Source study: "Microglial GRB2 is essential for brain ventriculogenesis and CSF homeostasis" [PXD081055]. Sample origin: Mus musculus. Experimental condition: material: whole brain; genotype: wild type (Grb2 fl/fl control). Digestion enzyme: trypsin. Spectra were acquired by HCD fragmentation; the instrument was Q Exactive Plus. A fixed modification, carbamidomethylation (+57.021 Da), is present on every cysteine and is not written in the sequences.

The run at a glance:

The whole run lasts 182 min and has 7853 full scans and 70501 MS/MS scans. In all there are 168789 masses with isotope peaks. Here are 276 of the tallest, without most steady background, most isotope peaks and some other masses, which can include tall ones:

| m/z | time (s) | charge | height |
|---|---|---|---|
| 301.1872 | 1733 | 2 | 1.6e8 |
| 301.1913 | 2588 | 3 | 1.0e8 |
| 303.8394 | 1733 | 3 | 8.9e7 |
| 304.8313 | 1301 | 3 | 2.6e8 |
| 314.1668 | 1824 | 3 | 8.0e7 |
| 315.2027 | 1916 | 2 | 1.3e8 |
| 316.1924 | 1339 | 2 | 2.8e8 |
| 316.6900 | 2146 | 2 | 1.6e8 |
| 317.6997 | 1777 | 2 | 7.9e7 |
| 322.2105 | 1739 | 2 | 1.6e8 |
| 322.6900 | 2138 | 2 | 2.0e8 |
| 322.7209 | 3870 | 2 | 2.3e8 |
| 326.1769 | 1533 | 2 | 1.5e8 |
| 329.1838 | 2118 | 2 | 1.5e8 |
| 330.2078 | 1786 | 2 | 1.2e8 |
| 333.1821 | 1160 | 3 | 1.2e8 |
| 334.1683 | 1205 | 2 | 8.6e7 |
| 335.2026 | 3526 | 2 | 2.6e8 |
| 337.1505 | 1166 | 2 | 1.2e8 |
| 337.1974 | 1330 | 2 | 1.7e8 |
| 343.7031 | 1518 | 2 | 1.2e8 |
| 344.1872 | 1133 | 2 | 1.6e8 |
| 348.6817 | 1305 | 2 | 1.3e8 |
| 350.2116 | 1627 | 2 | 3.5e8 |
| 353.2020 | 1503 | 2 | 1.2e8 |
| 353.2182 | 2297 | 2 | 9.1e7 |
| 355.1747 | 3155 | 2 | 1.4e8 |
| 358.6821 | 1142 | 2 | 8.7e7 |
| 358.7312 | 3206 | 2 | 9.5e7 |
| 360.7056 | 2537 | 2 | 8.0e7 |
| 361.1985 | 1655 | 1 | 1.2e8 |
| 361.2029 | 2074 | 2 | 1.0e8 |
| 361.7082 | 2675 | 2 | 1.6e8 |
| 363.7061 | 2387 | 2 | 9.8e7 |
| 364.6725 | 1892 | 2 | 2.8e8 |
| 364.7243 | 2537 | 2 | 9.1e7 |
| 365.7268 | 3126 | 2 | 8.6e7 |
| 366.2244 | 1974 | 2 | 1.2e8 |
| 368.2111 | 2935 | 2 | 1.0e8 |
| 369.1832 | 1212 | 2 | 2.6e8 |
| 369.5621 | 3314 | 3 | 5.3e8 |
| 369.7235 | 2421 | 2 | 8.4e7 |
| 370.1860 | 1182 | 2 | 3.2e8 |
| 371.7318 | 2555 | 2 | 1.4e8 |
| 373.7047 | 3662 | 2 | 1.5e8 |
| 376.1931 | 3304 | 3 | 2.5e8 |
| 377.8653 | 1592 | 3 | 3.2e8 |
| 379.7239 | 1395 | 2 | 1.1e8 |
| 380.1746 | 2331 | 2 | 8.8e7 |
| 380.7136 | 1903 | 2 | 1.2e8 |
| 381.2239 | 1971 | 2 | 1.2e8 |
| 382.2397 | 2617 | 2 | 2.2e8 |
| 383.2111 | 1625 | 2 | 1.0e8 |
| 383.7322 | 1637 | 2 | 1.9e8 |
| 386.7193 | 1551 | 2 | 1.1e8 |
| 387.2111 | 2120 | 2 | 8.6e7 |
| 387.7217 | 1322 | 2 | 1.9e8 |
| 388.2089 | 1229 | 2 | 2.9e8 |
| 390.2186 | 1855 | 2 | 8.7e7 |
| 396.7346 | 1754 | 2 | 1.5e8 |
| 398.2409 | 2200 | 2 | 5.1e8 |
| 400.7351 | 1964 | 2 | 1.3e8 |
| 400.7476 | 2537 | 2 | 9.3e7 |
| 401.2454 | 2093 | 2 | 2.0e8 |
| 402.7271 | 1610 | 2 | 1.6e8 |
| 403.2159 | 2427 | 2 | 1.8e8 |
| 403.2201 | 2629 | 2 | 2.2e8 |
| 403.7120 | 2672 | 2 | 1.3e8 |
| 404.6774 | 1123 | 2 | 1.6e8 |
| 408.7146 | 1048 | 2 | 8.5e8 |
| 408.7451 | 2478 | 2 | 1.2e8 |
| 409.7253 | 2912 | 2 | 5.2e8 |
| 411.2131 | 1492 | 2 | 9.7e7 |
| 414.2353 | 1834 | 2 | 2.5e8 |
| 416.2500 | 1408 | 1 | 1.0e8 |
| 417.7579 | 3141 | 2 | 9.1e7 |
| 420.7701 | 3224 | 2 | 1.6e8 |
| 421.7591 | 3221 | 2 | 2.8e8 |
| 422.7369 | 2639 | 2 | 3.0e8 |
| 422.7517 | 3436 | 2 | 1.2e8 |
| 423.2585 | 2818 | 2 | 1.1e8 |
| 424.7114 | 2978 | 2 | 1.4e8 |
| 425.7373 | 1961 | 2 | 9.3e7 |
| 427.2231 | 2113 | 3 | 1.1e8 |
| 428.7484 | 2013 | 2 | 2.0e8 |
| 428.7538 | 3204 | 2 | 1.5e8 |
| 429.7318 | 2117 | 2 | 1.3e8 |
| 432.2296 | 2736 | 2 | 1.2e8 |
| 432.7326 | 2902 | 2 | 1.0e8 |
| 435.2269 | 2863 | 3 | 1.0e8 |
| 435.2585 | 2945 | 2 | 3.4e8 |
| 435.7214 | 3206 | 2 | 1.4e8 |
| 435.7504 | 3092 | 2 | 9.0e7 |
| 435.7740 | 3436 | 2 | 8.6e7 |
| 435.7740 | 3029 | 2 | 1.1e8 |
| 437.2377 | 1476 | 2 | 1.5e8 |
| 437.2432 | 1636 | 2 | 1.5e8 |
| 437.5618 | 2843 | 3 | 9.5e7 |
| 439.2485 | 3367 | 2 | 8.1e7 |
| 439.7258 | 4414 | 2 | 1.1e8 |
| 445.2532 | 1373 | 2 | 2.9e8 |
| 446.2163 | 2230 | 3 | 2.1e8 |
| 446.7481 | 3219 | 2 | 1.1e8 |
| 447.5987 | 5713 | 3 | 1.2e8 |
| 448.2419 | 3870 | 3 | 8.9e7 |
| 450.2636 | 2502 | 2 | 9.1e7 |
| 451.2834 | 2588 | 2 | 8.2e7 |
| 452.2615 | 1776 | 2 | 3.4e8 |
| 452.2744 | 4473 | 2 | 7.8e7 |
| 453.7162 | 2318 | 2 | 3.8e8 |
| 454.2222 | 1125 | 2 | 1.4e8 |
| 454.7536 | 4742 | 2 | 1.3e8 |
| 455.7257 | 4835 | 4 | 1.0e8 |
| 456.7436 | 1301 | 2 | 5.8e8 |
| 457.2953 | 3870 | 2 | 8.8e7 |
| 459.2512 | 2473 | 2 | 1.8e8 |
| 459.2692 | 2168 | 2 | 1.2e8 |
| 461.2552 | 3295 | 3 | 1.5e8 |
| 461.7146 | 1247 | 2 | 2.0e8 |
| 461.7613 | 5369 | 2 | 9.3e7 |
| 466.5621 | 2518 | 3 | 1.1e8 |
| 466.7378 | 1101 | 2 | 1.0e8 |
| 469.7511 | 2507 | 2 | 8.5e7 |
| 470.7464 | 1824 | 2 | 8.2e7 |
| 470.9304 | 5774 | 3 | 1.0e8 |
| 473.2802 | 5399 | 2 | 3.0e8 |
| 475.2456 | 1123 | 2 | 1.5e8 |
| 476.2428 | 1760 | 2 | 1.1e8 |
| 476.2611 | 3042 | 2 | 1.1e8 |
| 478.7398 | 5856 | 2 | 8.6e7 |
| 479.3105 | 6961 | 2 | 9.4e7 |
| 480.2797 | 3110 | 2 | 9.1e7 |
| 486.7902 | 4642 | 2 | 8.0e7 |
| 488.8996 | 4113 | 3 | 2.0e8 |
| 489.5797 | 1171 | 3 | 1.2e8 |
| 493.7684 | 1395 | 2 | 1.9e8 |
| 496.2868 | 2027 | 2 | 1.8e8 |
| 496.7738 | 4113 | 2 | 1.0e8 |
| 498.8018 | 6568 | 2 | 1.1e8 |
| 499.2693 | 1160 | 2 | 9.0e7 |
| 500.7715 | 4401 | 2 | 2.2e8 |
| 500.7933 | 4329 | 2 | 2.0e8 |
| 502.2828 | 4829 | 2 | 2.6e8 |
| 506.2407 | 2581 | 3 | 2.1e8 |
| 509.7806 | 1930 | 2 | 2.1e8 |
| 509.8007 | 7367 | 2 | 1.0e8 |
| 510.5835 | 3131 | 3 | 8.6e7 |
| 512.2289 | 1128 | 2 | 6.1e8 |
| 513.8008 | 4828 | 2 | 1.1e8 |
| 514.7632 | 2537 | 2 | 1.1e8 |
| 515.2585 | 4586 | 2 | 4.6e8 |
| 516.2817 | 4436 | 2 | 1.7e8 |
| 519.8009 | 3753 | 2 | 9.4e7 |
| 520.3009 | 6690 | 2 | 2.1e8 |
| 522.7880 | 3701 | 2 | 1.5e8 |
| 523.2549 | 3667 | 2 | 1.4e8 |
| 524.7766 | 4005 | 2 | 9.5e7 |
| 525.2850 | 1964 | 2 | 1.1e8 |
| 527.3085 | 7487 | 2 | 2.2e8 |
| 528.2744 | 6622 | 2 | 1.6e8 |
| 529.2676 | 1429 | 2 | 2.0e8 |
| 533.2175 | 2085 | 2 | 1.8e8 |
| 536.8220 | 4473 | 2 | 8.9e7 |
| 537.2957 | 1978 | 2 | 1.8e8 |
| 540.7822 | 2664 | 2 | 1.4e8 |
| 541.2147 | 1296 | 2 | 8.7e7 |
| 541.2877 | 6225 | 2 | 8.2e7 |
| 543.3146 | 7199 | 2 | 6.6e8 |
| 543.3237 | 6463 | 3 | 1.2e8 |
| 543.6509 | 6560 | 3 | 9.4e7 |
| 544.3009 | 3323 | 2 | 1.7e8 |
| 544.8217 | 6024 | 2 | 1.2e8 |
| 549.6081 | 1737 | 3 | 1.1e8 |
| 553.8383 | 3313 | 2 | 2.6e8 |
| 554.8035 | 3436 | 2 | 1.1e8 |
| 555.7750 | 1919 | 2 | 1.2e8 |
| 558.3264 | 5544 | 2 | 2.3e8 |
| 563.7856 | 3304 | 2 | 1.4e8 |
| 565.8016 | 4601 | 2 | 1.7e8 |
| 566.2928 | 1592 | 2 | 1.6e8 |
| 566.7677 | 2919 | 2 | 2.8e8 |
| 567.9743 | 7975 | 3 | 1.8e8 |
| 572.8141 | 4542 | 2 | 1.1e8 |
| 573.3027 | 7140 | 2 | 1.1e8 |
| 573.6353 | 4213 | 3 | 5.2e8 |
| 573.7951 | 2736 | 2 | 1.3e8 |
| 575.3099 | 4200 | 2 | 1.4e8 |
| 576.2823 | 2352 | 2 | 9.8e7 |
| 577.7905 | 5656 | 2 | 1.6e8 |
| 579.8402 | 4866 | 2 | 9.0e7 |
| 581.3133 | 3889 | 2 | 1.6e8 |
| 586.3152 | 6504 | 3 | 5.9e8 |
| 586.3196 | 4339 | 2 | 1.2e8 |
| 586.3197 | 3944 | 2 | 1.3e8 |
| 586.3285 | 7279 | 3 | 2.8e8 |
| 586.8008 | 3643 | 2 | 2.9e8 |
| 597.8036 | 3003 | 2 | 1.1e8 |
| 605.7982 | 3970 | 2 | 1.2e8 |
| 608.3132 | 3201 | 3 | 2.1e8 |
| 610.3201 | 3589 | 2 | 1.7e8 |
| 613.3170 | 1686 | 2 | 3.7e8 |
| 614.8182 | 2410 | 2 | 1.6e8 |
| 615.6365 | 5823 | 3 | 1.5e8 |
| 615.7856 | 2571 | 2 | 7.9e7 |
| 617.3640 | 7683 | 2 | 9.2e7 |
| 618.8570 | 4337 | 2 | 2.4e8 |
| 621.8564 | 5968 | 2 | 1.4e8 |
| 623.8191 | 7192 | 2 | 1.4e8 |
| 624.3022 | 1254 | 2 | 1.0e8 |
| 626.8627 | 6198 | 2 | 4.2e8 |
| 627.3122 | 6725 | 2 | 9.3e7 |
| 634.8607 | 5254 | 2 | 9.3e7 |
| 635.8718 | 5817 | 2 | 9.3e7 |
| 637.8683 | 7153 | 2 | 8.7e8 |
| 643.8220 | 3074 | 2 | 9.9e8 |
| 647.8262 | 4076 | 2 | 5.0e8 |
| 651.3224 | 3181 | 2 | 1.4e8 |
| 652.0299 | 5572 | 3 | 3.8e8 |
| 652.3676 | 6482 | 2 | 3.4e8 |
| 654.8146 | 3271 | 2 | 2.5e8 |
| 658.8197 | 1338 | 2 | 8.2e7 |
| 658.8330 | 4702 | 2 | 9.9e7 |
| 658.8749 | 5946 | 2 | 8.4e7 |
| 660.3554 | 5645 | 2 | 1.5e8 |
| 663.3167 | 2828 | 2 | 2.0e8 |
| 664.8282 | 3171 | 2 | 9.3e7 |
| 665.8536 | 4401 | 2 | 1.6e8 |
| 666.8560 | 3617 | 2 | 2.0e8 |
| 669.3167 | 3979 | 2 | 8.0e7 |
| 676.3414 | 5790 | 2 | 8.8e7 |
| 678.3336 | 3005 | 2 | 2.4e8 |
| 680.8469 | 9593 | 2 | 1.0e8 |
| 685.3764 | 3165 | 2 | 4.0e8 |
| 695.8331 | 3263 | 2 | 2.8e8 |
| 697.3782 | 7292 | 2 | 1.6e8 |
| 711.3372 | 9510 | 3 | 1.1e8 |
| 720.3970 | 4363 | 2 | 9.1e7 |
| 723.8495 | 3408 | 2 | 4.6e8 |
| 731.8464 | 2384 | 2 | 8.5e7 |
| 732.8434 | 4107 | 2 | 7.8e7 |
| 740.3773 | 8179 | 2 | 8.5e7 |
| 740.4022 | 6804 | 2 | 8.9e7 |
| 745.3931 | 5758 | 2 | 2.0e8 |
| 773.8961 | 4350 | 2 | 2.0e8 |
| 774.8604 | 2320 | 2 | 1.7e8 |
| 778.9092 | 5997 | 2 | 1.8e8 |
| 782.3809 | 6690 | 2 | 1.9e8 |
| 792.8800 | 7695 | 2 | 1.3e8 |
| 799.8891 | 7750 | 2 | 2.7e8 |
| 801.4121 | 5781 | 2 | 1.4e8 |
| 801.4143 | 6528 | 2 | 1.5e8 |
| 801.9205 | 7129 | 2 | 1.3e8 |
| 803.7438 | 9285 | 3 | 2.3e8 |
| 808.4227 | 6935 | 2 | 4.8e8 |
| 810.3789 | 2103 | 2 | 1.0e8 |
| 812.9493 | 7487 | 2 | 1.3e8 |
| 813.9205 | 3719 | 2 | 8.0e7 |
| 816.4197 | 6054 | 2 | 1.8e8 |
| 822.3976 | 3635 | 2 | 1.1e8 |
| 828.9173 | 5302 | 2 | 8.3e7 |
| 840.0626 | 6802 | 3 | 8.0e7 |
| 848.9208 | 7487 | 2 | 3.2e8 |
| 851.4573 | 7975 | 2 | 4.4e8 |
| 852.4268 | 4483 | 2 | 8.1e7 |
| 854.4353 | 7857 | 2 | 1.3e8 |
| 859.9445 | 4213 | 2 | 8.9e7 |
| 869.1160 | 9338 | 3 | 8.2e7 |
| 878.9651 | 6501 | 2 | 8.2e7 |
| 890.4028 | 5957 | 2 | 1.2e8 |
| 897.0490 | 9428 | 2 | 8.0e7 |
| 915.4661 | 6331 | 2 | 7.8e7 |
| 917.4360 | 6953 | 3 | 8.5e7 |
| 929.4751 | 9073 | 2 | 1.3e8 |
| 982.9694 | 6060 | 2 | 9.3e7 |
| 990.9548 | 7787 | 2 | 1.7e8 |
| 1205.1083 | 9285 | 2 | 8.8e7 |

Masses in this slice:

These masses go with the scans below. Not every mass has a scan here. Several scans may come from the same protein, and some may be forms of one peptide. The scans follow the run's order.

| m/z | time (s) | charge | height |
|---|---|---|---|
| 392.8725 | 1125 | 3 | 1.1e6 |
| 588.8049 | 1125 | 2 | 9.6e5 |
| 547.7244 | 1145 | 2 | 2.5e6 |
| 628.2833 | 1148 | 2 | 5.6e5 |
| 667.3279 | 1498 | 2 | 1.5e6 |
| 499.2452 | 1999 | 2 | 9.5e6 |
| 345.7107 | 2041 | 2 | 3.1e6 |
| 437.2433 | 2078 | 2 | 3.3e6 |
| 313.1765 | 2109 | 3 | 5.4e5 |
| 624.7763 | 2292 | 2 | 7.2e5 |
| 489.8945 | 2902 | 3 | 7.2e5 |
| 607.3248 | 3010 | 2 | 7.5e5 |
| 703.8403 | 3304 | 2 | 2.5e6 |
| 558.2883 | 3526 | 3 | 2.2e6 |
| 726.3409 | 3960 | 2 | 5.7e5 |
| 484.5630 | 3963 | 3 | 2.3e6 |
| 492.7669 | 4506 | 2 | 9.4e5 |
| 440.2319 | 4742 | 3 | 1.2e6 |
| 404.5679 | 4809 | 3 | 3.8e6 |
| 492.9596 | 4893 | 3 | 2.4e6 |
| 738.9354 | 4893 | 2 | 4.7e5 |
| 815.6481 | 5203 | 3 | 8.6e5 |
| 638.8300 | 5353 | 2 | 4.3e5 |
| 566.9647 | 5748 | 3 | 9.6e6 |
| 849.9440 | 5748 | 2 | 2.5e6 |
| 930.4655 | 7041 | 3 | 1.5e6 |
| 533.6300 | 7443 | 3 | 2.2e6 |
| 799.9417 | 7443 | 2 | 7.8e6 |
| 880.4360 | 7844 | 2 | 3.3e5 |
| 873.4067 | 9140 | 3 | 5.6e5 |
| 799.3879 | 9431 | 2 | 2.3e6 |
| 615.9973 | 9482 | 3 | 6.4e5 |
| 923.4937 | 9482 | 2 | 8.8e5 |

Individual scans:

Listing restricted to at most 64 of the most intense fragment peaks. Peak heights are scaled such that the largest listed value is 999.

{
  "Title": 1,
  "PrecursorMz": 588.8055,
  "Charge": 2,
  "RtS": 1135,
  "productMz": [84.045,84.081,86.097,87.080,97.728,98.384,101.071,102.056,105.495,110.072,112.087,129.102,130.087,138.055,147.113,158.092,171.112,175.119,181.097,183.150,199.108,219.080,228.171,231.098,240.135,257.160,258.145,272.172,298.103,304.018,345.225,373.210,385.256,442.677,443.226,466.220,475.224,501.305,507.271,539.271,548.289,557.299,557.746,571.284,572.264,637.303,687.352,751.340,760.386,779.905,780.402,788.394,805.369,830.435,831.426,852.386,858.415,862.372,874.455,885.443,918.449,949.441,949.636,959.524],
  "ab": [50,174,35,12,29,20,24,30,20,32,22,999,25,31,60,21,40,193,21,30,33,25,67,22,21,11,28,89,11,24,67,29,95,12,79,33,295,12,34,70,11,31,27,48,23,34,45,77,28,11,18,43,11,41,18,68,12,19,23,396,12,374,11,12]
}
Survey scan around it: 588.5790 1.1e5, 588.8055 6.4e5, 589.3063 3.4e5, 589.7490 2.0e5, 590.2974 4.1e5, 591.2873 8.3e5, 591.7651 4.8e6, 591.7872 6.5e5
Match: VKPTNSM[+15.9949]IDR
Match probability: 99%
Source protein: Neural cell adhesion molecule L1 (L1cam, P11627)
Marked peaks: {"84.081": "imm K-NH3", "86.097": "imm L/I", "112.087": "imm R-NH3", "158.092": "y1-NH3+", "175.119": "y1+", "228.171": "b2+", "443.226": "y8-CH4SO++", "466.220": "y8-H2O++", "475.224": "y8++", "507.271": "y9-CH4SO++", "539.271": "y9++", "637.303": "y5+", "751.340": "y6+", "788.394": "y7-CH4SO+", "852.386": "y7+", "885.443": "y8-CH4SO+", "949.441": "y8+"}

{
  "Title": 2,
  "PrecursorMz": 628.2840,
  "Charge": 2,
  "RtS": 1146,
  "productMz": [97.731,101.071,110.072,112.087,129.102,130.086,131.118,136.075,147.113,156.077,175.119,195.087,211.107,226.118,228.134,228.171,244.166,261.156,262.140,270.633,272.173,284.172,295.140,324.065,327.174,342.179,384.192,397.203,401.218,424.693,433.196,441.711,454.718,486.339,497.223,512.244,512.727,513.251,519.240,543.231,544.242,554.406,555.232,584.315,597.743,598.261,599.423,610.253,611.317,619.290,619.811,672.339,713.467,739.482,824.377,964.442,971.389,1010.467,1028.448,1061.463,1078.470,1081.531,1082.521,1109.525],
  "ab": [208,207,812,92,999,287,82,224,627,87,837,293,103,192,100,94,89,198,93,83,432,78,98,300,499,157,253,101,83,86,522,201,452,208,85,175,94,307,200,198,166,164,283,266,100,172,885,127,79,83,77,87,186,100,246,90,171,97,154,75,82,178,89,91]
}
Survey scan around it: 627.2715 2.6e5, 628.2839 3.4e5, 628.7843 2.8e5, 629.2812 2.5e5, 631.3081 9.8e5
Match: INGM[+15.9949]SM[+15.9949]ETVNK
Match probability: 90%
Source protein: Neural cell adhesion molecule L1 (L1cam, P11627)
Marked peaks: {"129.102": "y1-H2O+", "130.086": "y1-NH3+", "147.113": "y1+", "211.107": "b2-NH3+", "228.134": "b2+", "261.156": "y2+", "824.377": "y7+", "964.442": "y9-CH4SO+"}

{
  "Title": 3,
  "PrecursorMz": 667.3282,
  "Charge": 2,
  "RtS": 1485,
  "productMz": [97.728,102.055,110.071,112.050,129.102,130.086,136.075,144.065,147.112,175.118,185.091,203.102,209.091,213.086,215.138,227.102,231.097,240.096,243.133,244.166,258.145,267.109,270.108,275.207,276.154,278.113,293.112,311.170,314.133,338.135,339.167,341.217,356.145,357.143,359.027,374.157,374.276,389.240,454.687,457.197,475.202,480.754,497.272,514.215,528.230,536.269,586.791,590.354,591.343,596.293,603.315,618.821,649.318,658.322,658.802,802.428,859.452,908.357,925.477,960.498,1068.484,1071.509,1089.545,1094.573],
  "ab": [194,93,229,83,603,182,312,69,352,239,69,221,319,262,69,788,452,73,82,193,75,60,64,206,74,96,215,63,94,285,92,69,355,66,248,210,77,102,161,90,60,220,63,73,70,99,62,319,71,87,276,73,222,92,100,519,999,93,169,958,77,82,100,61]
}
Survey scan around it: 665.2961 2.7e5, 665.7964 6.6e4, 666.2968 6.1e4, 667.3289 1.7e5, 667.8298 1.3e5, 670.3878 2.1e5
Match: [+42.0106]-TTETGPDSEVKK
Match probability: 99%
Source protein: Band 4.1-like protein 1 (Epb41l1, Q9Z2H5)
Marked peaks: {"102.055": "imm E", "129.102": "y1-H2O+", "130.086": "y1-NH3+", "144.065": "b1+", "147.112": "y1+", "185.091": "int PD-CO", "203.102": "int TE-CO", "213.086": "int PD", "227.102": "b2-H2O+", "231.097": "int TE", "270.108": "int GPD", "275.207": "y2+", "356.145": "b3-H2O+", "357.143": "int GPDS", "374.157": "b3+", "374.276": "y3+", "457.197": "b4-H2O+", "475.202": "b4+", "480.754": "y9++", "514.215": "b5-H2O+", "528.230": "int PDSEV", "536.269": "y10-H2O++", "586.791": "y11-H2O++", "590.354": "y5+", "658.322": "prec-H2O++", "802.428": "y7+", "859.452": "y8+", "960.498": "y9+", "1089.545": "y10+"}

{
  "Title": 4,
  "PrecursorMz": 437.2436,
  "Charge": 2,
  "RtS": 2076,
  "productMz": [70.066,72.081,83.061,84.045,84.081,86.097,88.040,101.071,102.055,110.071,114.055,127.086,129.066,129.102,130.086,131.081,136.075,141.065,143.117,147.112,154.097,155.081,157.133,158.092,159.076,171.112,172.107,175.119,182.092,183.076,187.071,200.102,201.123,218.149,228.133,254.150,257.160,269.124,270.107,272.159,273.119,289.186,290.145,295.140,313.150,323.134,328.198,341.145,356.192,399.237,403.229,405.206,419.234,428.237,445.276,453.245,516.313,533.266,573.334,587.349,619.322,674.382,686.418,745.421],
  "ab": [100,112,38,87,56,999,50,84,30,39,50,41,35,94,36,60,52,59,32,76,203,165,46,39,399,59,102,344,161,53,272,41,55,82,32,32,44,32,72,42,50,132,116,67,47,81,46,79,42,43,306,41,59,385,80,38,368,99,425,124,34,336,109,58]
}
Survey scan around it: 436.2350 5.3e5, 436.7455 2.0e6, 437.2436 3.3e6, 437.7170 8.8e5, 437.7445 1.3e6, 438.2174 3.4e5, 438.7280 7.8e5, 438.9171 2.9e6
Match: QASALIDR
Match probability: 99%
Source protein: Band 4.1-like protein 1 (Epb41l1, Q9Z2H5) (or a close relative)
Marked peaks: {"84.045": "imm Q-NH3", "86.097": "imm L/I", "88.040": "imm D", "101.071": "a1+", "131.081": "int AS-CO", "141.065": "int AS-H2O", "158.092": "y1-NH3+", "159.076": "int AS", "172.107": "a2+", "175.119": "y1+", "182.092": "b2-H2O+", "183.076": "b2-NH3+", "200.102": "b2+", "254.150": "int SAL-H2O", "269.124": "b3-H2O+", "270.107": "b3-NH3+", "272.159": "int SAL", "273.119": "y2-NH3+", "290.145": "y2+", "341.145": "b4-NH3+", "403.229": "y3+", "428.237": "prec-H2O++", "453.245": "b5-H2O+", "516.313": "y4+", "587.349": "y5+", "674.382": "y6+", "745.421": "y7+"}

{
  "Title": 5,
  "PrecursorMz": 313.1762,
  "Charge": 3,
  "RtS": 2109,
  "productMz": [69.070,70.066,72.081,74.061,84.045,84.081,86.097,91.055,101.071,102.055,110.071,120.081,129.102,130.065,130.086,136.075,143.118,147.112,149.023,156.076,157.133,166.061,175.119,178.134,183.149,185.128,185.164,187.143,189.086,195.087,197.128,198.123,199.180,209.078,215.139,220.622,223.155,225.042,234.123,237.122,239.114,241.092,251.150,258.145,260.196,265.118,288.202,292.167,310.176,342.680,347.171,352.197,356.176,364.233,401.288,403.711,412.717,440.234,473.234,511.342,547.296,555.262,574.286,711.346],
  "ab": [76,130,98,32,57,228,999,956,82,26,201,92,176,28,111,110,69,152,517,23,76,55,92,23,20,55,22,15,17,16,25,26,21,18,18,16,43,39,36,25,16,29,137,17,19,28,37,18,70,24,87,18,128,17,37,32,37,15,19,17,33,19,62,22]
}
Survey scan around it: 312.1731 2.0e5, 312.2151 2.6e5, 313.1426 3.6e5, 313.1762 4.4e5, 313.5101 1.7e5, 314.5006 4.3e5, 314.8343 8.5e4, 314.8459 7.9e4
Match: ILHTYYK
Match probability: 99%
Source protein: Eukaryotic translation initiation factor 3 subunit C (Eif3c, Q8R1B4)
Marked peaks: {"74.061": "y1++", "84.081": "imm K-NH3", "86.097": "imm L/I", "110.071": "imm H", "129.102": "y1-H2O+", "130.086": "y1-NH3+", "136.075": "imm Y", "147.112": "y1+", "199.180": "a2+", "237.122": "y3++", "292.167": "y2-H2O+", "310.176": "y2+", "347.171": "y5-H2O++", "352.197": "int LHT", "356.176": "y5++", "364.233": "b3+", "403.711": "y6-H2O++", "412.717": "y6++", "473.234": "y3+", "574.286": "y4+", "711.346": "y5+"}

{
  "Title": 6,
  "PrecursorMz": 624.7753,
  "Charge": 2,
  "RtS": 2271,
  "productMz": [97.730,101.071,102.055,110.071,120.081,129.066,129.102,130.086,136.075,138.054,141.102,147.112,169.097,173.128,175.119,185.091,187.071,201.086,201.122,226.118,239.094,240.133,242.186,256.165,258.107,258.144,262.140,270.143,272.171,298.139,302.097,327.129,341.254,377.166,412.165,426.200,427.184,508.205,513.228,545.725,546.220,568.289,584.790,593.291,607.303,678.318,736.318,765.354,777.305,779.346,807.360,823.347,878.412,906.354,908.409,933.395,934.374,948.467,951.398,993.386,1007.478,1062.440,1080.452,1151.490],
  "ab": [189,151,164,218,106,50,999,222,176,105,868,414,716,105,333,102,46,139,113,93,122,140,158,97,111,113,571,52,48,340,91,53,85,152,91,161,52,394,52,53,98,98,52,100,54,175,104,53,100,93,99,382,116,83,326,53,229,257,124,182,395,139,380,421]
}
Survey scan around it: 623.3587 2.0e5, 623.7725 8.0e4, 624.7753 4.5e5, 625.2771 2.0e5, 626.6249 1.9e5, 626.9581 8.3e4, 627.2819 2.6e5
Match: PAEQSLDMDDK
Match probability: 99%
Source protein: Band 4.1-like protein 1 (Epb41l1, Q9Z2H5)
Marked peaks: {"101.071": "imm Q", "102.055": "imm E", "129.102": "y1-H2O+", "130.086": "y1-NH3+", "141.102": "a2+", "147.112": "y1+", "169.097": "b2+", "173.128": "int SL-CO", "201.086": "int AE", "201.122": "int SL", "258.107": "int EQ", "262.140": "y2+", "270.143": "a3+", "298.139": "b3+", "377.166": "y3+", "426.200": "b4+", "508.205": "y4+", "513.228": "b5+", "736.318": "y6+", "823.347": "y7+", "933.395": "y8-H2O+", "934.374": "y8-NH3+", "951.398": "y8+", "1062.440": "y9-H2O+", "1080.452": "y9+", "1151.490": "y10+"}

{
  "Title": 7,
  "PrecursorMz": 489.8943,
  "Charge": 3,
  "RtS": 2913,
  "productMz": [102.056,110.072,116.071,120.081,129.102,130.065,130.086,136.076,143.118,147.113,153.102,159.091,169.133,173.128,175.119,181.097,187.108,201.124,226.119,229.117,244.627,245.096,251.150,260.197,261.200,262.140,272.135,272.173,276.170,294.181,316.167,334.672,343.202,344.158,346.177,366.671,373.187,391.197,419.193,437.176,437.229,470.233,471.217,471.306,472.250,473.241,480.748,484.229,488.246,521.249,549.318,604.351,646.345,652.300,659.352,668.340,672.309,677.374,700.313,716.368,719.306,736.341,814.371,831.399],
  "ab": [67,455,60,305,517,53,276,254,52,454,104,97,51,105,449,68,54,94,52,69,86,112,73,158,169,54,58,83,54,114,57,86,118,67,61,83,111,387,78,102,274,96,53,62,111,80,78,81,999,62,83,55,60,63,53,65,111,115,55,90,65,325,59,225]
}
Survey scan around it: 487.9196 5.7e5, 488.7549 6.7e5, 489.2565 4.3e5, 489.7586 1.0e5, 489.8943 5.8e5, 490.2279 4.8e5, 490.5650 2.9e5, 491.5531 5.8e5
Match: WLHPSDPM[+15.9949]PTDR
Match probability: 90%
Source protein: Neural cell adhesion molecule L1 (L1cam, P11627)
Marked peaks: {"110.072": "imm H", "159.091": "imm W", "175.119": "y1+", "244.627": "y4++", "272.135": "y2-H2O+", "272.173": "a2+", "334.672": "y6-CH4SO++", "366.671": "y6++", "373.187": "y3-H2O+", "391.197": "y3+", "437.176": "int HPSD", "437.229": "b3+", "470.233": "y4-H2O+", "471.217": "y4-NH3+", "488.246": "y4+", "668.340": "y6-CH4SO+", "736.341": "b6+"}

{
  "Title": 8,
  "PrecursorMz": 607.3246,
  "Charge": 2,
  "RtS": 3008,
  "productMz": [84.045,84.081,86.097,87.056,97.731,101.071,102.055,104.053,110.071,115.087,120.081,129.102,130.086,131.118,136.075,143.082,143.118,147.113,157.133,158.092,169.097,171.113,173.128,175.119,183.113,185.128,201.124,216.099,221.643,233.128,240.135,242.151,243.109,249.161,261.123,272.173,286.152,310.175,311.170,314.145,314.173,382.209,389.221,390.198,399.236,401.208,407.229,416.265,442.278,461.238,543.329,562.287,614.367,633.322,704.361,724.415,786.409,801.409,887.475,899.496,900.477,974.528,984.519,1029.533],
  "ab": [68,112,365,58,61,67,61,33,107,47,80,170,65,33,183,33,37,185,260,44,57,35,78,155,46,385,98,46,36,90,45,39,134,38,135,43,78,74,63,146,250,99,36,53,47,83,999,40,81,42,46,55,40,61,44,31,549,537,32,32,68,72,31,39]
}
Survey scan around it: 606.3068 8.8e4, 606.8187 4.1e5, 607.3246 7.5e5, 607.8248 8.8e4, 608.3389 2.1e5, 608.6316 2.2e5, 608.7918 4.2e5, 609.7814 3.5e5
Match: ALEVPAATAGGEK
Match probability: 99%
Source protein: Lethal(2) giant larvae protein homolog 1 (Llgl1, Q80Y17)
Marked peaks: {"84.045": "imm E-H2O", "84.081": "imm K-NH3", "86.097": "imm L/I", "102.055": "imm E", "129.102": "y1-H2O+", "130.086": "y1-NH3+", "147.113": "y1+", "157.133": "a2+", "185.128": "b2+", "240.135": "int PAA", "314.173": "b3+", "390.198": "y4+", "401.208": "y9++", "461.238": "y5+", "562.287": "y6+", "633.322": "y7+", "704.361": "y8+", "801.409": "y9+", "900.477": "y10+", "1029.533": "y11+"}

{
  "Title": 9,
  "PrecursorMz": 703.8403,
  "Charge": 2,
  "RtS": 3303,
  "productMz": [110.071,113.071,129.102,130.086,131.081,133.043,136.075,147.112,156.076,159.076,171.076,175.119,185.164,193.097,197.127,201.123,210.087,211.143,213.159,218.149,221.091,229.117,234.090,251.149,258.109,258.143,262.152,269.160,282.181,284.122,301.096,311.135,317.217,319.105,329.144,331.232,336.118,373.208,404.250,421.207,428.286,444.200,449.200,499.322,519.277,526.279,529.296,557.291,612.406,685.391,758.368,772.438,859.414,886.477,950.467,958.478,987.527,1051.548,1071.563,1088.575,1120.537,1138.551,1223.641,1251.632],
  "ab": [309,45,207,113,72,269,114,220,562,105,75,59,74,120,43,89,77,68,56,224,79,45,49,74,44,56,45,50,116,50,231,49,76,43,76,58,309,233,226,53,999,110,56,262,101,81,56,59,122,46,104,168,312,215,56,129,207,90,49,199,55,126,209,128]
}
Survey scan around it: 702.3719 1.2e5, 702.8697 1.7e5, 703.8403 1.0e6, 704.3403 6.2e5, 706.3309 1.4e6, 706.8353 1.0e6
Match: GYDLVTGEQAPEK
Match probability: 99%
Source protein: Astrotactin-2 (Astn2, Q80Z10)
Marked peaks: {"129.102": "y1-H2O+", "130.086": "y1-NH3+", "136.075": "imm Y", "147.112": "y1+", "193.097": "a2+", "221.091": "b2+", "258.143": "y2-H2O+", "311.135": "int EQA-H2O", "329.144": "int EQA", "336.118": "b3+", "373.208": "y3+", "421.207": "y8-H2O++", "449.200": "b4+", "758.368": "y7+", "859.414": "y8+", "958.478": "y9+", "1071.563": "y10+"}

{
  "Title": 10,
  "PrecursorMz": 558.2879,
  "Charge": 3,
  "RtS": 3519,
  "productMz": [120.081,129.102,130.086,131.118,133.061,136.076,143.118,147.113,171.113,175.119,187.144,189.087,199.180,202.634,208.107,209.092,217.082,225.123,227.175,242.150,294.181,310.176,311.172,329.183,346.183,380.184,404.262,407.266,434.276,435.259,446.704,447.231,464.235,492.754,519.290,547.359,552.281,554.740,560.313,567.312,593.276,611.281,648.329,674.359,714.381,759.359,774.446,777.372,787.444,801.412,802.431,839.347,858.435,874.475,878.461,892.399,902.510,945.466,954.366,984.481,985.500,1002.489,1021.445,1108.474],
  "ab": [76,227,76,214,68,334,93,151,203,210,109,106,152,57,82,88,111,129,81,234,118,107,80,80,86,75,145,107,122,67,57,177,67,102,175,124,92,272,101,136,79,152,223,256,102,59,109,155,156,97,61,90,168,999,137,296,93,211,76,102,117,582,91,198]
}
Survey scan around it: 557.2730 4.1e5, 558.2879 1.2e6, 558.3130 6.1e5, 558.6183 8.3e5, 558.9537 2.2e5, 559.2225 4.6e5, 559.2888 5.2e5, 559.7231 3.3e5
Match: QPLLLSEDEEDTKR
Match probability: 90%
Source protein: Eukaryotic translation initiation factor 3 subunit C (Eif3c, Q8R1B4)
Marked peaks: {"175.119": "y1+", "202.634": "y3++", "208.107": "b2-H2O+", "209.092": "b2-NH3+", "380.184": "y6-H2O++", "404.262": "y3+", "434.276": "b4-H2O+", "435.259": "b4-NH3+", "446.704": "y7++", "519.290": "y4+", "547.359": "b5-H2O+", "552.281": "prec-H2O+++", "554.740": "y9++", "611.281": "y10++", "648.329": "y5+", "759.359": "y6-H2O+", "777.372": "y6+", "878.461": "b8-H2O+", "892.399": "y7+", "1021.445": "y8+", "1108.474": "y9+"}

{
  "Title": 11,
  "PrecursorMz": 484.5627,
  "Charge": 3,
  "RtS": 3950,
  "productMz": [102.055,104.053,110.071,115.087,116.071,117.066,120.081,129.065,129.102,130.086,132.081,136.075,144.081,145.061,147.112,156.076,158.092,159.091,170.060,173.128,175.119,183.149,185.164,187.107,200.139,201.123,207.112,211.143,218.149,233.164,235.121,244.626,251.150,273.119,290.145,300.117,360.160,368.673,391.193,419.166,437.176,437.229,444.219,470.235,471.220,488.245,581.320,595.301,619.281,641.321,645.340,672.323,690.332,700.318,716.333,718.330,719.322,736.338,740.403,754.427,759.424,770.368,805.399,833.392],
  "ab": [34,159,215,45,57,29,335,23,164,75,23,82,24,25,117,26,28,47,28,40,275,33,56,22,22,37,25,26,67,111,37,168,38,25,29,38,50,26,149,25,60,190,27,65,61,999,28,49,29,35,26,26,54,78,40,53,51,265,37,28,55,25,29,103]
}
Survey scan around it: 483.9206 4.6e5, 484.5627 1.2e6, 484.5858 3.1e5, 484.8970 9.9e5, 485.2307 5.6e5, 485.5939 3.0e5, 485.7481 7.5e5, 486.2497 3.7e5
Against scan 7, the neutral mass is about 15.99 Da lighter. Recurring here: scan 7's b3+, b6+, y1+, y3+, y4+ and y4++.
Match: WLHPSDPMPTDR
Match probability: 99%
Source protein: Neural cell adhesion molecule L1 (L1cam, P11627)
Marked peaks: {"104.053": "imm M", "110.071": "imm H", "158.092": "y1-NH3+", "159.091": "imm W", "175.119": "y1+", "244.626": "y4++", "251.150": "int LH", "273.119": "y2-NH3+", "290.145": "y2+", "300.117": "int PSD", "368.673": "b6++", "391.193": "y3+", "437.176": "int HPSD", "437.229": "b3+", "470.235": "y4-H2O+", "471.220": "y4-NH3+", "488.245": "y4+", "619.281": "y5+", "716.333": "y6+", "718.330": "b6-H2O+", "736.338": "b6+", "805.399": "a7+", "833.392": "b7+"}

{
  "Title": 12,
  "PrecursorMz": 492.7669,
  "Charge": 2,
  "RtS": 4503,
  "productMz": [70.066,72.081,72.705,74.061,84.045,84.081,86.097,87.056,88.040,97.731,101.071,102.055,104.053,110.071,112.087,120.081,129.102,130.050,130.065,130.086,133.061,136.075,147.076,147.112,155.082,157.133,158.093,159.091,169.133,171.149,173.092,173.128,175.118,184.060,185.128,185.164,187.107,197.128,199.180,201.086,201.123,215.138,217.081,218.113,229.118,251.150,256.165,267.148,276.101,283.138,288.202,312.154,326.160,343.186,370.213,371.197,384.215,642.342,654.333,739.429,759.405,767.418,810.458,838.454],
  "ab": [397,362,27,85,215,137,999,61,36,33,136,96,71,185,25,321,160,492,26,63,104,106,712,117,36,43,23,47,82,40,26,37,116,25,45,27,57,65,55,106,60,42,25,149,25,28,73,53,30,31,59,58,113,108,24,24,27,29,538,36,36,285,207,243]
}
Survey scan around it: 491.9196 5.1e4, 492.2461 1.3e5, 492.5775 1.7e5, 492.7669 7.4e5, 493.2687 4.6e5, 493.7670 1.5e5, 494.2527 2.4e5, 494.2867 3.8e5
Match: WRPVDLAQ
Match probability: 85%
Source protein: Neural cell adhesion molecule L1 (L1cam, P11627)
Marked peaks: {"70.066": "imm P", "72.081": "imm V", "84.045": "imm Q-NH3", "86.097": "imm L/I", "88.040": "imm D", "101.071": "imm Q", "112.087": "imm R-NH3", "130.050": "y1-NH3+", "147.076": "y1+", "157.133": "int LA-CO", "159.091": "imm W", "169.133": "int PV-CO", "185.128": "int LA", "197.128": "int PV", "201.086": "y2-NH3+", "201.123": "int DL-CO", "218.113": "y2+", "229.118": "int DL", "312.154": "int PVD", "326.160": "b2-NH3+", "343.186": "b2+", "384.215": "b6++", "642.342": "y6+", "654.333": "b5+", "767.418": "b6+", "810.458": "a7+", "838.454": "b7+"}

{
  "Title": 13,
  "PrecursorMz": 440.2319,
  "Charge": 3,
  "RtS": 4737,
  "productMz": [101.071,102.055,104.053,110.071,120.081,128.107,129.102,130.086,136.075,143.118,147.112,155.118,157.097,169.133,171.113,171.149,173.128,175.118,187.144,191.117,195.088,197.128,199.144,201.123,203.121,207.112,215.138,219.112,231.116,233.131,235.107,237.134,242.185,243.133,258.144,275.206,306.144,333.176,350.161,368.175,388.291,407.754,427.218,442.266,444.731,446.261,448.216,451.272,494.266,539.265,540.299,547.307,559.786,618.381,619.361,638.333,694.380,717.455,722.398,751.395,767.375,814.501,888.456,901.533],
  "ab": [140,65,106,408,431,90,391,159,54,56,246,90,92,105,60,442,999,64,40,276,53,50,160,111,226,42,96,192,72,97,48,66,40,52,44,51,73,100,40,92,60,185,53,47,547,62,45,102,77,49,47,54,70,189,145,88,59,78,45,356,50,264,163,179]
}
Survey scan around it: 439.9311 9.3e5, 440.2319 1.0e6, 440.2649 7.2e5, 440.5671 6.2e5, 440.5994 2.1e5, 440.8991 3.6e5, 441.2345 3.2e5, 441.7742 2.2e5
Match: TVMVHGFTLGEK
Match probability: 99%
Source protein: Isoleucine--tRNA ligase, mitochondrial (Iars2, Q8BIJ6)
Marked peaks: {"102.055": "imm E", "104.053": "imm M", "110.071": "imm H", "120.081": "imm F", "129.102": "y1-H2O+", "130.086": "y1-NH3+", "143.118": "int LG-CO", "147.112": "y1+", "171.113": "int LG", "173.128": "a2+", "187.144": "int TL-CO", "195.088": "int HG", "197.128": "int TL-H2O", "201.123": "b2+", "203.121": "int VM-CO", "215.138": "int TL", "231.116": "int VM", "237.134": "int VH", "258.144": "y2-H2O+", "306.144": "int GFT", "333.176": "y3+", "368.175": "int MVH", "444.731": "y8++", "446.261": "y4+", "494.266": "y9++", "547.307": "y5+", "559.786": "y10++", "694.380": "y6+", "751.395": "y7+", "888.456": "y8+"}
Further peaks fit a co-eluting peptide: VVAFSPVTELKK (3+), giving b2+ 199.144, y2+ 275.206, y3+ 388.291, y5+ 618.381, y7+ 814.501, y8+ 901.533

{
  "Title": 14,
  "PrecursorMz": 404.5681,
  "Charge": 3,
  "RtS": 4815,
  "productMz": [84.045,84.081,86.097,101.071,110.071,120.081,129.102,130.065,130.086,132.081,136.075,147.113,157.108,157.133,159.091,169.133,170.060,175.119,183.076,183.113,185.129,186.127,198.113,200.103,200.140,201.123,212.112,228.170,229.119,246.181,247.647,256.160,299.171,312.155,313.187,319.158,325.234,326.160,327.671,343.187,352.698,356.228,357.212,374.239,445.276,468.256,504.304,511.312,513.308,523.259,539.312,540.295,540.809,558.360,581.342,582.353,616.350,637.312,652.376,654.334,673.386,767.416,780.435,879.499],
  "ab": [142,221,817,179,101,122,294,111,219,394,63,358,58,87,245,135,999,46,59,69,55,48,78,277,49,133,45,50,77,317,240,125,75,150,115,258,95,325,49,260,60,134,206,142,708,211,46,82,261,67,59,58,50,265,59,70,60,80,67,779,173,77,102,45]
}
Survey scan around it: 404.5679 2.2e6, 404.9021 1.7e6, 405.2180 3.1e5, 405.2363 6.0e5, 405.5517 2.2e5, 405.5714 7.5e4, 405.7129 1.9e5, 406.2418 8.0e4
Compared with scan 12, the neutral mass is about 227.16 Da heavier. Shared peaks include that scan's b2+, b5+ and b6+. Moved by the same mass: scan 12's y1+ to 374.239 (y3+ here), y2+ to 445.276 (y4+ here).
Match: WRPVDLAQVK
Match probability: 99%
Source protein: Neural cell adhesion molecule L1 (L1cam, P11627)
Marked peaks: {"84.045": "imm Q-NH3", "84.081": "imm K-NH3", "86.097": "imm L/I", "101.071": "imm Q", "129.102": "y1-H2O+", "130.086": "y1-NH3+", "147.113": "y1+", "157.133": "int LA-CO", "159.091": "imm W", "185.129": "int LA", "200.103": "int AQ", "201.123": "int DL-CO", "212.112": "b3-NH3++", "228.170": "y2-H2O+", "229.119": "int DL", "246.181": "y2+", "299.171": "int AQV", "312.155": "int PVD", "313.187": "int LAQ", "319.158": "b5-NH3++", "326.160": "b2-NH3+", "327.671": "b5++", "343.187": "b2+", "356.228": "y3-H2O+", "357.212": "y3-NH3+", "374.239": "y3+", "445.276": "y4+", "468.256": "int RPVD", "504.304": "y9-H2O++", "511.312": "a4+", "513.308": "y9++", "539.312": "b4+", "558.360": "y5+", "637.312": "b5-NH3+", "654.334": "b5+", "673.386": "y6+", "767.416": "b6+"}

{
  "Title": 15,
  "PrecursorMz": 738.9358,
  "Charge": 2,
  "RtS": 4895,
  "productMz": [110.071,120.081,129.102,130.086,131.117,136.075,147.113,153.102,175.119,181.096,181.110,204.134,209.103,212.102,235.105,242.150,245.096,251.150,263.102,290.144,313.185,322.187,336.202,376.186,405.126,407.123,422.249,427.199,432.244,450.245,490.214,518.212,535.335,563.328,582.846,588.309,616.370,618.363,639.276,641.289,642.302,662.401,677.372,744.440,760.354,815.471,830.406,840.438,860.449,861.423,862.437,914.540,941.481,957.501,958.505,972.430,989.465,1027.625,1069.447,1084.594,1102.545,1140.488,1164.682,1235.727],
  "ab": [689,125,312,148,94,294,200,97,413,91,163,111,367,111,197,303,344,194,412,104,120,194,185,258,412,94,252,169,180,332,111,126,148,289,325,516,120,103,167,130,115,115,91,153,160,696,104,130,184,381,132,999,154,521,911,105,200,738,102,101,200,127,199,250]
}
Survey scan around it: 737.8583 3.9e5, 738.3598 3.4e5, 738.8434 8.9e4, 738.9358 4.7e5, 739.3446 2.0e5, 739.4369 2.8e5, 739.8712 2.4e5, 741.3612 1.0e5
Match: LQAHLVAQTNLLR
Match probability: 99%
Source protein: Myc box-dependent-interacting protein 1 (Bin1, O08539)
Marked peaks: {"110.071": "imm H", "175.119": "y1+", "242.150": "b2+", "313.185": "b3+", "322.187": "int AHL", "422.249": "b8-H2O++", "450.245": "b4+", "535.335": "a5+", "563.328": "b5+", "582.846": "y10++", "618.363": "y11++", "662.401": "b6+", "744.440": "y6+", "815.471": "y7+", "914.540": "y8+", "1027.625": "y9+", "1164.682": "y10+", "1235.727": "y11+"}
Further peaks fit a co-eluting peptide: VVHAFDMEDLGDK (2+), giving y1+ 147.113, b3+ 336.202, y4+ 432.244, y9+ 1069.447, y10+ 1140.488

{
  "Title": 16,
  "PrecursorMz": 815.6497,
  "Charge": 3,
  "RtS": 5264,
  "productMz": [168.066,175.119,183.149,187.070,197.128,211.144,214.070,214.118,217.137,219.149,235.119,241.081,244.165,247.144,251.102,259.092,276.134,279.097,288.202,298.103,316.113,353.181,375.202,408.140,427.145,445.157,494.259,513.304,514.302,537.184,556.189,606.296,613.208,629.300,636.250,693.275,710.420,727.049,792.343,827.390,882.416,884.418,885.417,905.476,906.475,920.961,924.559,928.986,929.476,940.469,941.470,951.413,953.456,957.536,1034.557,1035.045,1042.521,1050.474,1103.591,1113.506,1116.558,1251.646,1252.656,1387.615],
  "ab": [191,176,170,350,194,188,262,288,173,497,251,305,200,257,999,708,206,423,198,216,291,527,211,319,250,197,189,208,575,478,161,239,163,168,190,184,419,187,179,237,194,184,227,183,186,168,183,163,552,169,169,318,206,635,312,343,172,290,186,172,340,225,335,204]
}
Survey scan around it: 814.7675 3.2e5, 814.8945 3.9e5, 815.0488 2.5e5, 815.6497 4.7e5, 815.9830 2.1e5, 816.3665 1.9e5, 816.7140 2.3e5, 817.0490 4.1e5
Match: none found

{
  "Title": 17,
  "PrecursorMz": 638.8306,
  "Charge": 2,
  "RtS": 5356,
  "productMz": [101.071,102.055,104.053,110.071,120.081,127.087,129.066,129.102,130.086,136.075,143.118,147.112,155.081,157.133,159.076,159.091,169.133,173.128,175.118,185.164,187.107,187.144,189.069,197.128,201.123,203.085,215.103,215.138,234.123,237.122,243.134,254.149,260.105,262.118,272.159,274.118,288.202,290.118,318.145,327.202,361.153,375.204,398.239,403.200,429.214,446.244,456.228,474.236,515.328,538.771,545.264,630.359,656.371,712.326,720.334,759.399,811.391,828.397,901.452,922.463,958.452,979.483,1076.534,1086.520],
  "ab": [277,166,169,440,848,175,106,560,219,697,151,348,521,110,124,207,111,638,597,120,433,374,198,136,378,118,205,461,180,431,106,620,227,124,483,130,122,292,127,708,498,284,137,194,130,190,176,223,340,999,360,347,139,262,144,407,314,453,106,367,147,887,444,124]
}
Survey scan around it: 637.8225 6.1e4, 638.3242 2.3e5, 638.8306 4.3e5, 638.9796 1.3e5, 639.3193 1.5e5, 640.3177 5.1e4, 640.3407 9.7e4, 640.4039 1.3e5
Match: SIPGYEDINLR
Match probability: 99%
Source protein: Biotin--protein ligase (Hlcs, Q920N2)
Marked peaks: {"102.055": "imm E", "136.075": "imm Y", "173.128": "a2+", "175.118": "y1+", "201.123": "b2+", "288.202": "y2+", "318.145": "int PGY", "515.328": "y4+", "538.771": "y9++", "630.359": "y5+", "759.399": "y6+", "922.463": "y7+", "979.483": "y8+", "1076.534": "y9+"}

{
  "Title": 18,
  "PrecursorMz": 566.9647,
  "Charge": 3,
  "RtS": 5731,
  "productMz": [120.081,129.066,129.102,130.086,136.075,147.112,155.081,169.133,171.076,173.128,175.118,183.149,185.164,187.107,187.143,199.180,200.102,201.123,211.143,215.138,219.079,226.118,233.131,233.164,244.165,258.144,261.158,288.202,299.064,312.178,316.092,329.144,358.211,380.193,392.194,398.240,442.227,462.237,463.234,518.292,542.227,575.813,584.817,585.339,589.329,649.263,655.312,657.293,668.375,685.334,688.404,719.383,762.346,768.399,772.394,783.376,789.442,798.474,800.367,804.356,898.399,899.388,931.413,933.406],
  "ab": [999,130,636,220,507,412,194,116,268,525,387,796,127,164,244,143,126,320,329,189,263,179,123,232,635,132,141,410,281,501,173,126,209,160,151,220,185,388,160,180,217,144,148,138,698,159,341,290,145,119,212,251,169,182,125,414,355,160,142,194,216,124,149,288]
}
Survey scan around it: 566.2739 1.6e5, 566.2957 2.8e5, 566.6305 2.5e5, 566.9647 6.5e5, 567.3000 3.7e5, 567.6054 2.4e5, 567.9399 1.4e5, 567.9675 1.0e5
Match: GAAAM[+15.9949]IPGPQTVATEIR
Match probability: 99%
Source protein: Band 4.1-like protein 1 (Epb41l1, Q9Z2H5)
Marked peaks: {"129.066": "b2+", "175.118": "y1+", "200.102": "b3+", "288.202": "y2+", "518.292": "y4+", "575.813": "y11-H2O++", "584.817": "y11++", "589.329": "y5+", "685.334": "b8+", "688.404": "y6+", "789.442": "y7+"}

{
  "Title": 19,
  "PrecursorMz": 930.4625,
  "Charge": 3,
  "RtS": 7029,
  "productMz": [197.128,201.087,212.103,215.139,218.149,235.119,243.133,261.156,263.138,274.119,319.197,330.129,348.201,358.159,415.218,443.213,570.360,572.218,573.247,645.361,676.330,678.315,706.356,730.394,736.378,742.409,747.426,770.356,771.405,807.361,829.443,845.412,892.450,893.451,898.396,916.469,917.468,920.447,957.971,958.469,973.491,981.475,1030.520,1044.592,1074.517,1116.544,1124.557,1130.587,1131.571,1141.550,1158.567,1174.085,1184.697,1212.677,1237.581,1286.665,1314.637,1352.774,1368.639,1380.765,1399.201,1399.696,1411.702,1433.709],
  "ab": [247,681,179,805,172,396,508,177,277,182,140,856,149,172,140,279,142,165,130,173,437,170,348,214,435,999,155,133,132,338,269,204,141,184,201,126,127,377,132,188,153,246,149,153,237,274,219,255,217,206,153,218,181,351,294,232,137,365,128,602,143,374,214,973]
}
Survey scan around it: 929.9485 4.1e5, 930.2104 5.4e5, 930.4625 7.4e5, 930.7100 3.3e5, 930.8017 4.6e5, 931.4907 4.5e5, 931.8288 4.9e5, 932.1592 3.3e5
Match: AEEIVNGMIEAAKPVYTQDCPLAAAK
Match probability: 90%
Source protein: Alanine--tRNA ligase, cytoplasmic (Aars1, Q8BGQ7)
Marked peaks: {"201.087": "b2+", "218.149": "y2+", "330.129": "b3+", "415.218": "a4+", "443.213": "b4+", "570.360": "y6+", "730.394": "y7+", "845.412": "y8+", "973.491": "y9+", "1030.520": "b19++", "1074.517": "y10+", "1124.557": "y21++", "1174.085": "y22++", "1237.581": "y11+", "1286.665": "y24-NH3++", "1433.709": "y13+"}

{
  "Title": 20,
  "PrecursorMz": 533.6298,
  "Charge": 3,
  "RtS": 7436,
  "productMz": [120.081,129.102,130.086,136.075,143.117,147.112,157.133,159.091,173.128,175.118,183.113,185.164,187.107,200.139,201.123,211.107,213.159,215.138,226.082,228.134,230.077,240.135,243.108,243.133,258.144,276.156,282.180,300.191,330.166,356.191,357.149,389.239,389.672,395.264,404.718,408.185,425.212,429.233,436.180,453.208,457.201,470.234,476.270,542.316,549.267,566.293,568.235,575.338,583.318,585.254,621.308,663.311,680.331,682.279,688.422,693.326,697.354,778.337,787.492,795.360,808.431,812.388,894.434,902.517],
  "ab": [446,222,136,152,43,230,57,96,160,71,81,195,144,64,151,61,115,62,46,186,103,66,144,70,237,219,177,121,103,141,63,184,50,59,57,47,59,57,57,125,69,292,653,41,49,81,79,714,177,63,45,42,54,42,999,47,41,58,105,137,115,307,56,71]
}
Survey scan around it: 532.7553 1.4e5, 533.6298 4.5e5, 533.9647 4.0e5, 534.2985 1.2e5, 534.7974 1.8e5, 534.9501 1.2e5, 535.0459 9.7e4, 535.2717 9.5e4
Match: LNQNLNDVLVSLEK
Match probability: 99%
Source protein: Myc box-dependent-interacting protein 1 (Bin1, O08539)
Marked peaks: {"129.102": "y1-H2O+", "130.086": "y1-NH3+", "147.112": "y1+", "173.128": "int SL-CO", "183.113": "int SL-H2O", "185.164": "int VL-CO", "187.107": "int VS", "200.139": "a2+", "201.123": "int SL", "211.107": "b2-NH3+", "213.159": "int VL", "215.138": "int LE-CO", "228.134": "b2+", "230.077": "int ND", "243.108": "int NQ", "243.133": "int LE", "258.144": "y2-H2O+", "276.156": "y2+", "282.180": "int LVS-H2O", "300.191": "int LVS", "330.166": "int SLE", "356.191": "b3+", "357.149": "int NQN", "389.239": "y3+", "429.233": "int VSLE", "453.208": "b4-NH3+", "457.201": "int NLND", "470.234": "b4+", "476.270": "y4+", "566.293": "b5-NH3+", "575.338": "y5+", "583.318": "b5+", "680.331": "b6-NH3+", "688.422": "y6+", "697.354": "b6+", "787.492": "y7+", "795.360": "b7-NH3+", "812.388": "b7+", "894.434": "b8-NH3+", "902.517": "y8+"}

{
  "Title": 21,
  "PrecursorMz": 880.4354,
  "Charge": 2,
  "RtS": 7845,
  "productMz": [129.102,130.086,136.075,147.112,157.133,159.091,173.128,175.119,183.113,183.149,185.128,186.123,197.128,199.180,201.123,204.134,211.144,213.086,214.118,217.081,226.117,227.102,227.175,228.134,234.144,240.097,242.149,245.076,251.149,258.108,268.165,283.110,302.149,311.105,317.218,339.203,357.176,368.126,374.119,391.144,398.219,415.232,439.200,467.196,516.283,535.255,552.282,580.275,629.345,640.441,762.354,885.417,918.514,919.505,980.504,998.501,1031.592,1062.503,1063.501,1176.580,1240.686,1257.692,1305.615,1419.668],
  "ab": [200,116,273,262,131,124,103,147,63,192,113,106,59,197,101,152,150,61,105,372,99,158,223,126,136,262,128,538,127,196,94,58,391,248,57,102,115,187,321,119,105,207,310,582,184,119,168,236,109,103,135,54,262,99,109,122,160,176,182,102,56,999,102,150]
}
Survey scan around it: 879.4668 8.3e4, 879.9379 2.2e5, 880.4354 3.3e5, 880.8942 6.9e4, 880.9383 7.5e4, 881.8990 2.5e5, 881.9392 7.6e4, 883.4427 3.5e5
Match: DEEQPELSTVEELIK isolated at M+1
Match probability: 85%
Source protein: Phospholipid transfer protein C2CD2L (C2cd2l, Q80X80)
Marked peaks: {"129.102": "y1-H2O+", "130.086": "y1-NH3+", "147.112": "y1+", "217.081": "a2+", "245.076": "b2+", "374.119": "b3+", "629.345": "y11++", "918.514": "y8+", "1031.592": "y9+", "1257.692": "y11+"}

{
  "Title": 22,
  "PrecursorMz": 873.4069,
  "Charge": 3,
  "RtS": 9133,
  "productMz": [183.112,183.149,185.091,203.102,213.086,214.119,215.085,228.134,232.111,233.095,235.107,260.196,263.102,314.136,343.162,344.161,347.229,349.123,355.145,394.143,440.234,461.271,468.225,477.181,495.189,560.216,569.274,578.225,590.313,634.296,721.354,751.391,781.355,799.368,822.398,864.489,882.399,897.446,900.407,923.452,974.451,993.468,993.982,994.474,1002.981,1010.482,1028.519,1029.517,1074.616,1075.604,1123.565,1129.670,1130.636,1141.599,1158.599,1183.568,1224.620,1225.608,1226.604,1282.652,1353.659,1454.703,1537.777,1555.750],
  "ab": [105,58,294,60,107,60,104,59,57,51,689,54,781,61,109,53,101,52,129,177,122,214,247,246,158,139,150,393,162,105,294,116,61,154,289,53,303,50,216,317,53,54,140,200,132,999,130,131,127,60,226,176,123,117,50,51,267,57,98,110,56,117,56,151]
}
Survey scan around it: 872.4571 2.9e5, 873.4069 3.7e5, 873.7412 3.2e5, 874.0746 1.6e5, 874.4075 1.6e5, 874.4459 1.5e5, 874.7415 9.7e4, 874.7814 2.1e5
Match: DFMTTPPCITTETISTTMENSLK
Match probability: 99%
Source protein: Band 4.1-like protein 1 (Epb41l1, Q9Z2H5)
Marked peaks: {"185.091": "int TT-H2O", "203.102": "int TT", "215.085": "int MT-H2O", "233.095": "int MT", "235.107": "a2+", "260.196": "y2+", "263.102": "b2+", "347.229": "y3+", "355.145": "int PPC", "394.143": "b3+", "461.271": "y4+", "468.225": "int PPCI", "477.181": "b4-H2O+", "495.189": "b4+", "569.274": "int PPCIT", "578.225": "b5-H2O+", "590.313": "y5+", "721.354": "y6+", "822.398": "y7+", "923.452": "y8+", "1002.981": "y18-H2O++", "1010.482": "y9+", "1123.565": "y10+", "1224.620": "y11+", "1353.659": "y12+", "1454.703": "y13+", "1555.750": "y14+"}

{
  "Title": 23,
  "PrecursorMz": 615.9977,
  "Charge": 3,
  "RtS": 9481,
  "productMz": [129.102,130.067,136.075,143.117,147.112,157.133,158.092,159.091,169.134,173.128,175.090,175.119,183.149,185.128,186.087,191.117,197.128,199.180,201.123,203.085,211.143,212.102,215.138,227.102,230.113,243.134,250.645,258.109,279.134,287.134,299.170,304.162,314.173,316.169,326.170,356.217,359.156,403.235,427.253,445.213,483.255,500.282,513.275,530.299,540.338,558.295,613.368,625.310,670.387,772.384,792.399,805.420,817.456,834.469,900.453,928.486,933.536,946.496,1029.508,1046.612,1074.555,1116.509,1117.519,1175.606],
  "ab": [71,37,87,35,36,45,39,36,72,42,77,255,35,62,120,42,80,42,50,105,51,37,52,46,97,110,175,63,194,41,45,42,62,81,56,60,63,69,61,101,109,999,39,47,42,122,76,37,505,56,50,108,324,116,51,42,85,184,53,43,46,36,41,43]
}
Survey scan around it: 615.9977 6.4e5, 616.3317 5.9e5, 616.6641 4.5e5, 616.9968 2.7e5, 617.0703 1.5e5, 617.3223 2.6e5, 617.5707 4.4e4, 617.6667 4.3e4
Match: MALELLTQEFGIPVER
Match probability: 99%
Source protein: Alanine--tRNA ligase, cytoplasmic (Aars1, Q8BGQ7)
Marked peaks: {"157.133": "int AL-CO", "158.092": "y1-NH3+", "169.134": "int PV-CO", "175.090": "a2+", "175.119": "y1+", "183.149": "int IP-CO", "185.128": "int AL", "197.128": "int PV", "203.085": "b2+", "211.143": "int IP", "212.102": "int TQ-H2O", "215.138": "int LT", "230.113": "int TQ", "243.134": "int LE", "250.645": "y4++", "258.109": "int QE", "287.134": "y2-NH3+", "304.162": "y2+", "314.173": "int ALE", "316.169": "b3+", "326.170": "int PVE", "356.217": "int LEL", "359.156": "int TQE", "427.253": "int ALEL", "445.213": "b4+", "483.255": "y4-NH3+", "500.282": "y4+", "530.299": "a5+", "558.295": "b5+", "613.368": "y5+", "670.387": "y6+", "817.456": "y7+", "928.486": "y8-H2O+", "946.496": "y8+", "1074.555": "y9+", "1175.606": "y10+"}

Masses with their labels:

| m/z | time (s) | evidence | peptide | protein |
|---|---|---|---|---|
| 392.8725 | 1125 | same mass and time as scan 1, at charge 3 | VKPTNSM[+15.9949]IDR | L1cam |
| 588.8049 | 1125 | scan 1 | VKPTNSM[+15.9949]IDR | L1cam |
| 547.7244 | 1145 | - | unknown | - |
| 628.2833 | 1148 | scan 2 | INGM[+15.9949]SM[+15.9949]ETVNK | L1cam |
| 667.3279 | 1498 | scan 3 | [+42.0106]-TTETGPDSEVKK | Epb41l1 |
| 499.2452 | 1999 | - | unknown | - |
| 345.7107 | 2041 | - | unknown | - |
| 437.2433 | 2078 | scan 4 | QASALIDR | Epb41l1 (or a close relative) |
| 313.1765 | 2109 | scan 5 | ILHTYYK | Eif3c |
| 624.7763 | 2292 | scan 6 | PAEQSLDMDDK | Epb41l1 |
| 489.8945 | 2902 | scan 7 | WLHPSDPM[+15.9949]PTDR | L1cam |
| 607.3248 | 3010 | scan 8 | ALEVPAATAGGEK | Llgl1 |
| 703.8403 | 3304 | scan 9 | GYDLVTGEQAPEK | Astn2 |
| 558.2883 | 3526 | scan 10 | QPLLLSEDEEDTKR | Eif3c |
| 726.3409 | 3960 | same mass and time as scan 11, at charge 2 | WLHPSDPMPTDR | L1cam |
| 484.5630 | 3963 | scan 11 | WLHPSDPMPTDR | L1cam |
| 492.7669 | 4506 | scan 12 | WRPVDLAQ | L1cam |
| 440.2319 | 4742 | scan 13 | TVMVHGFTLGEK | Iars2 |
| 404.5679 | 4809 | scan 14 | WRPVDLAQVK | L1cam |
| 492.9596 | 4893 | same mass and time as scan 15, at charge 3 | LQAHLVAQTNLLR | Bin1 |
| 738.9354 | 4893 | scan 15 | LQAHLVAQTNLLR | Bin1 |
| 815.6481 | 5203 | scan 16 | unknown | - |
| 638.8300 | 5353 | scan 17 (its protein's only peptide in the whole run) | SIPGYEDINLR | Hlcs (rests on one peptide) |
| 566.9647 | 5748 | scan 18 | GAAAM[+15.9949]IPGPQTVATEIR | Epb41l1 |
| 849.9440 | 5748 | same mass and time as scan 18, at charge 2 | GAAAM[+15.9949]IPGPQTVATEIR | Epb41l1 |
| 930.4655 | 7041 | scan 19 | AEEIVNGMIEAAKPVYTQDCPLAAAK | Aars1 |
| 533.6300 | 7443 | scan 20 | LNQNLNDVLVSLEK | Bin1 |
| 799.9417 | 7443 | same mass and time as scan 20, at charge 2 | LNQNLNDVLVSLEK | Bin1 |
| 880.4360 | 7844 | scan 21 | DEEQPELSTVEELIK isolated at M+1 | C2cd2l |
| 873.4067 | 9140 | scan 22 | DFMTTPPCITTETISTTMENSLK | Epb41l1 |
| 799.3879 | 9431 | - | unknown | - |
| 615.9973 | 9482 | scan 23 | MALELLTQEFGIPVER | Aars1 |
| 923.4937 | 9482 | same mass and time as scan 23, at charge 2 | MALELLTQEFGIPVER | Aars1 |

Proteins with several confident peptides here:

- Scans 1, 2, 7, 11, 12 and 14: 5 peptides of Neural cell adhesion molecule L1 (L1cam, P11627). These scans cover residues 228-237, 275-286, 367-377 and 832-841 of its 1260 residues.
- Scans 3, 4, 6, 18 and 22: 5 peptides of Band 4.1-like protein 1 (Epb41l1, Q9Z2H5). These scans cover residues 2-13, 56-66, 405-412, 737-759 and 763-779 of its 879 residues. 1 of the peptides could also come from a close relative.
- Scans 5 and 10: 2 peptides of Eukaryotic translation initiation factor 3 subunit C (Eif3c, Q8R1B4). These scans cover residues 34-47 and 505-511 of its 911 residues.
- Scans 15 and 20: 2 peptides of Myc box-dependent-interacting protein 1 (Bin1, O08539). These scans cover residues 190-202 and 259-272 of its 588 residues.
- Scans 19 and 23: 2 peptides of Alanine--tRNA ligase, cytoplasmic (Aars1, Q8BGQ7). These scans cover residues 117-132 and 652-677 of its 968 residues.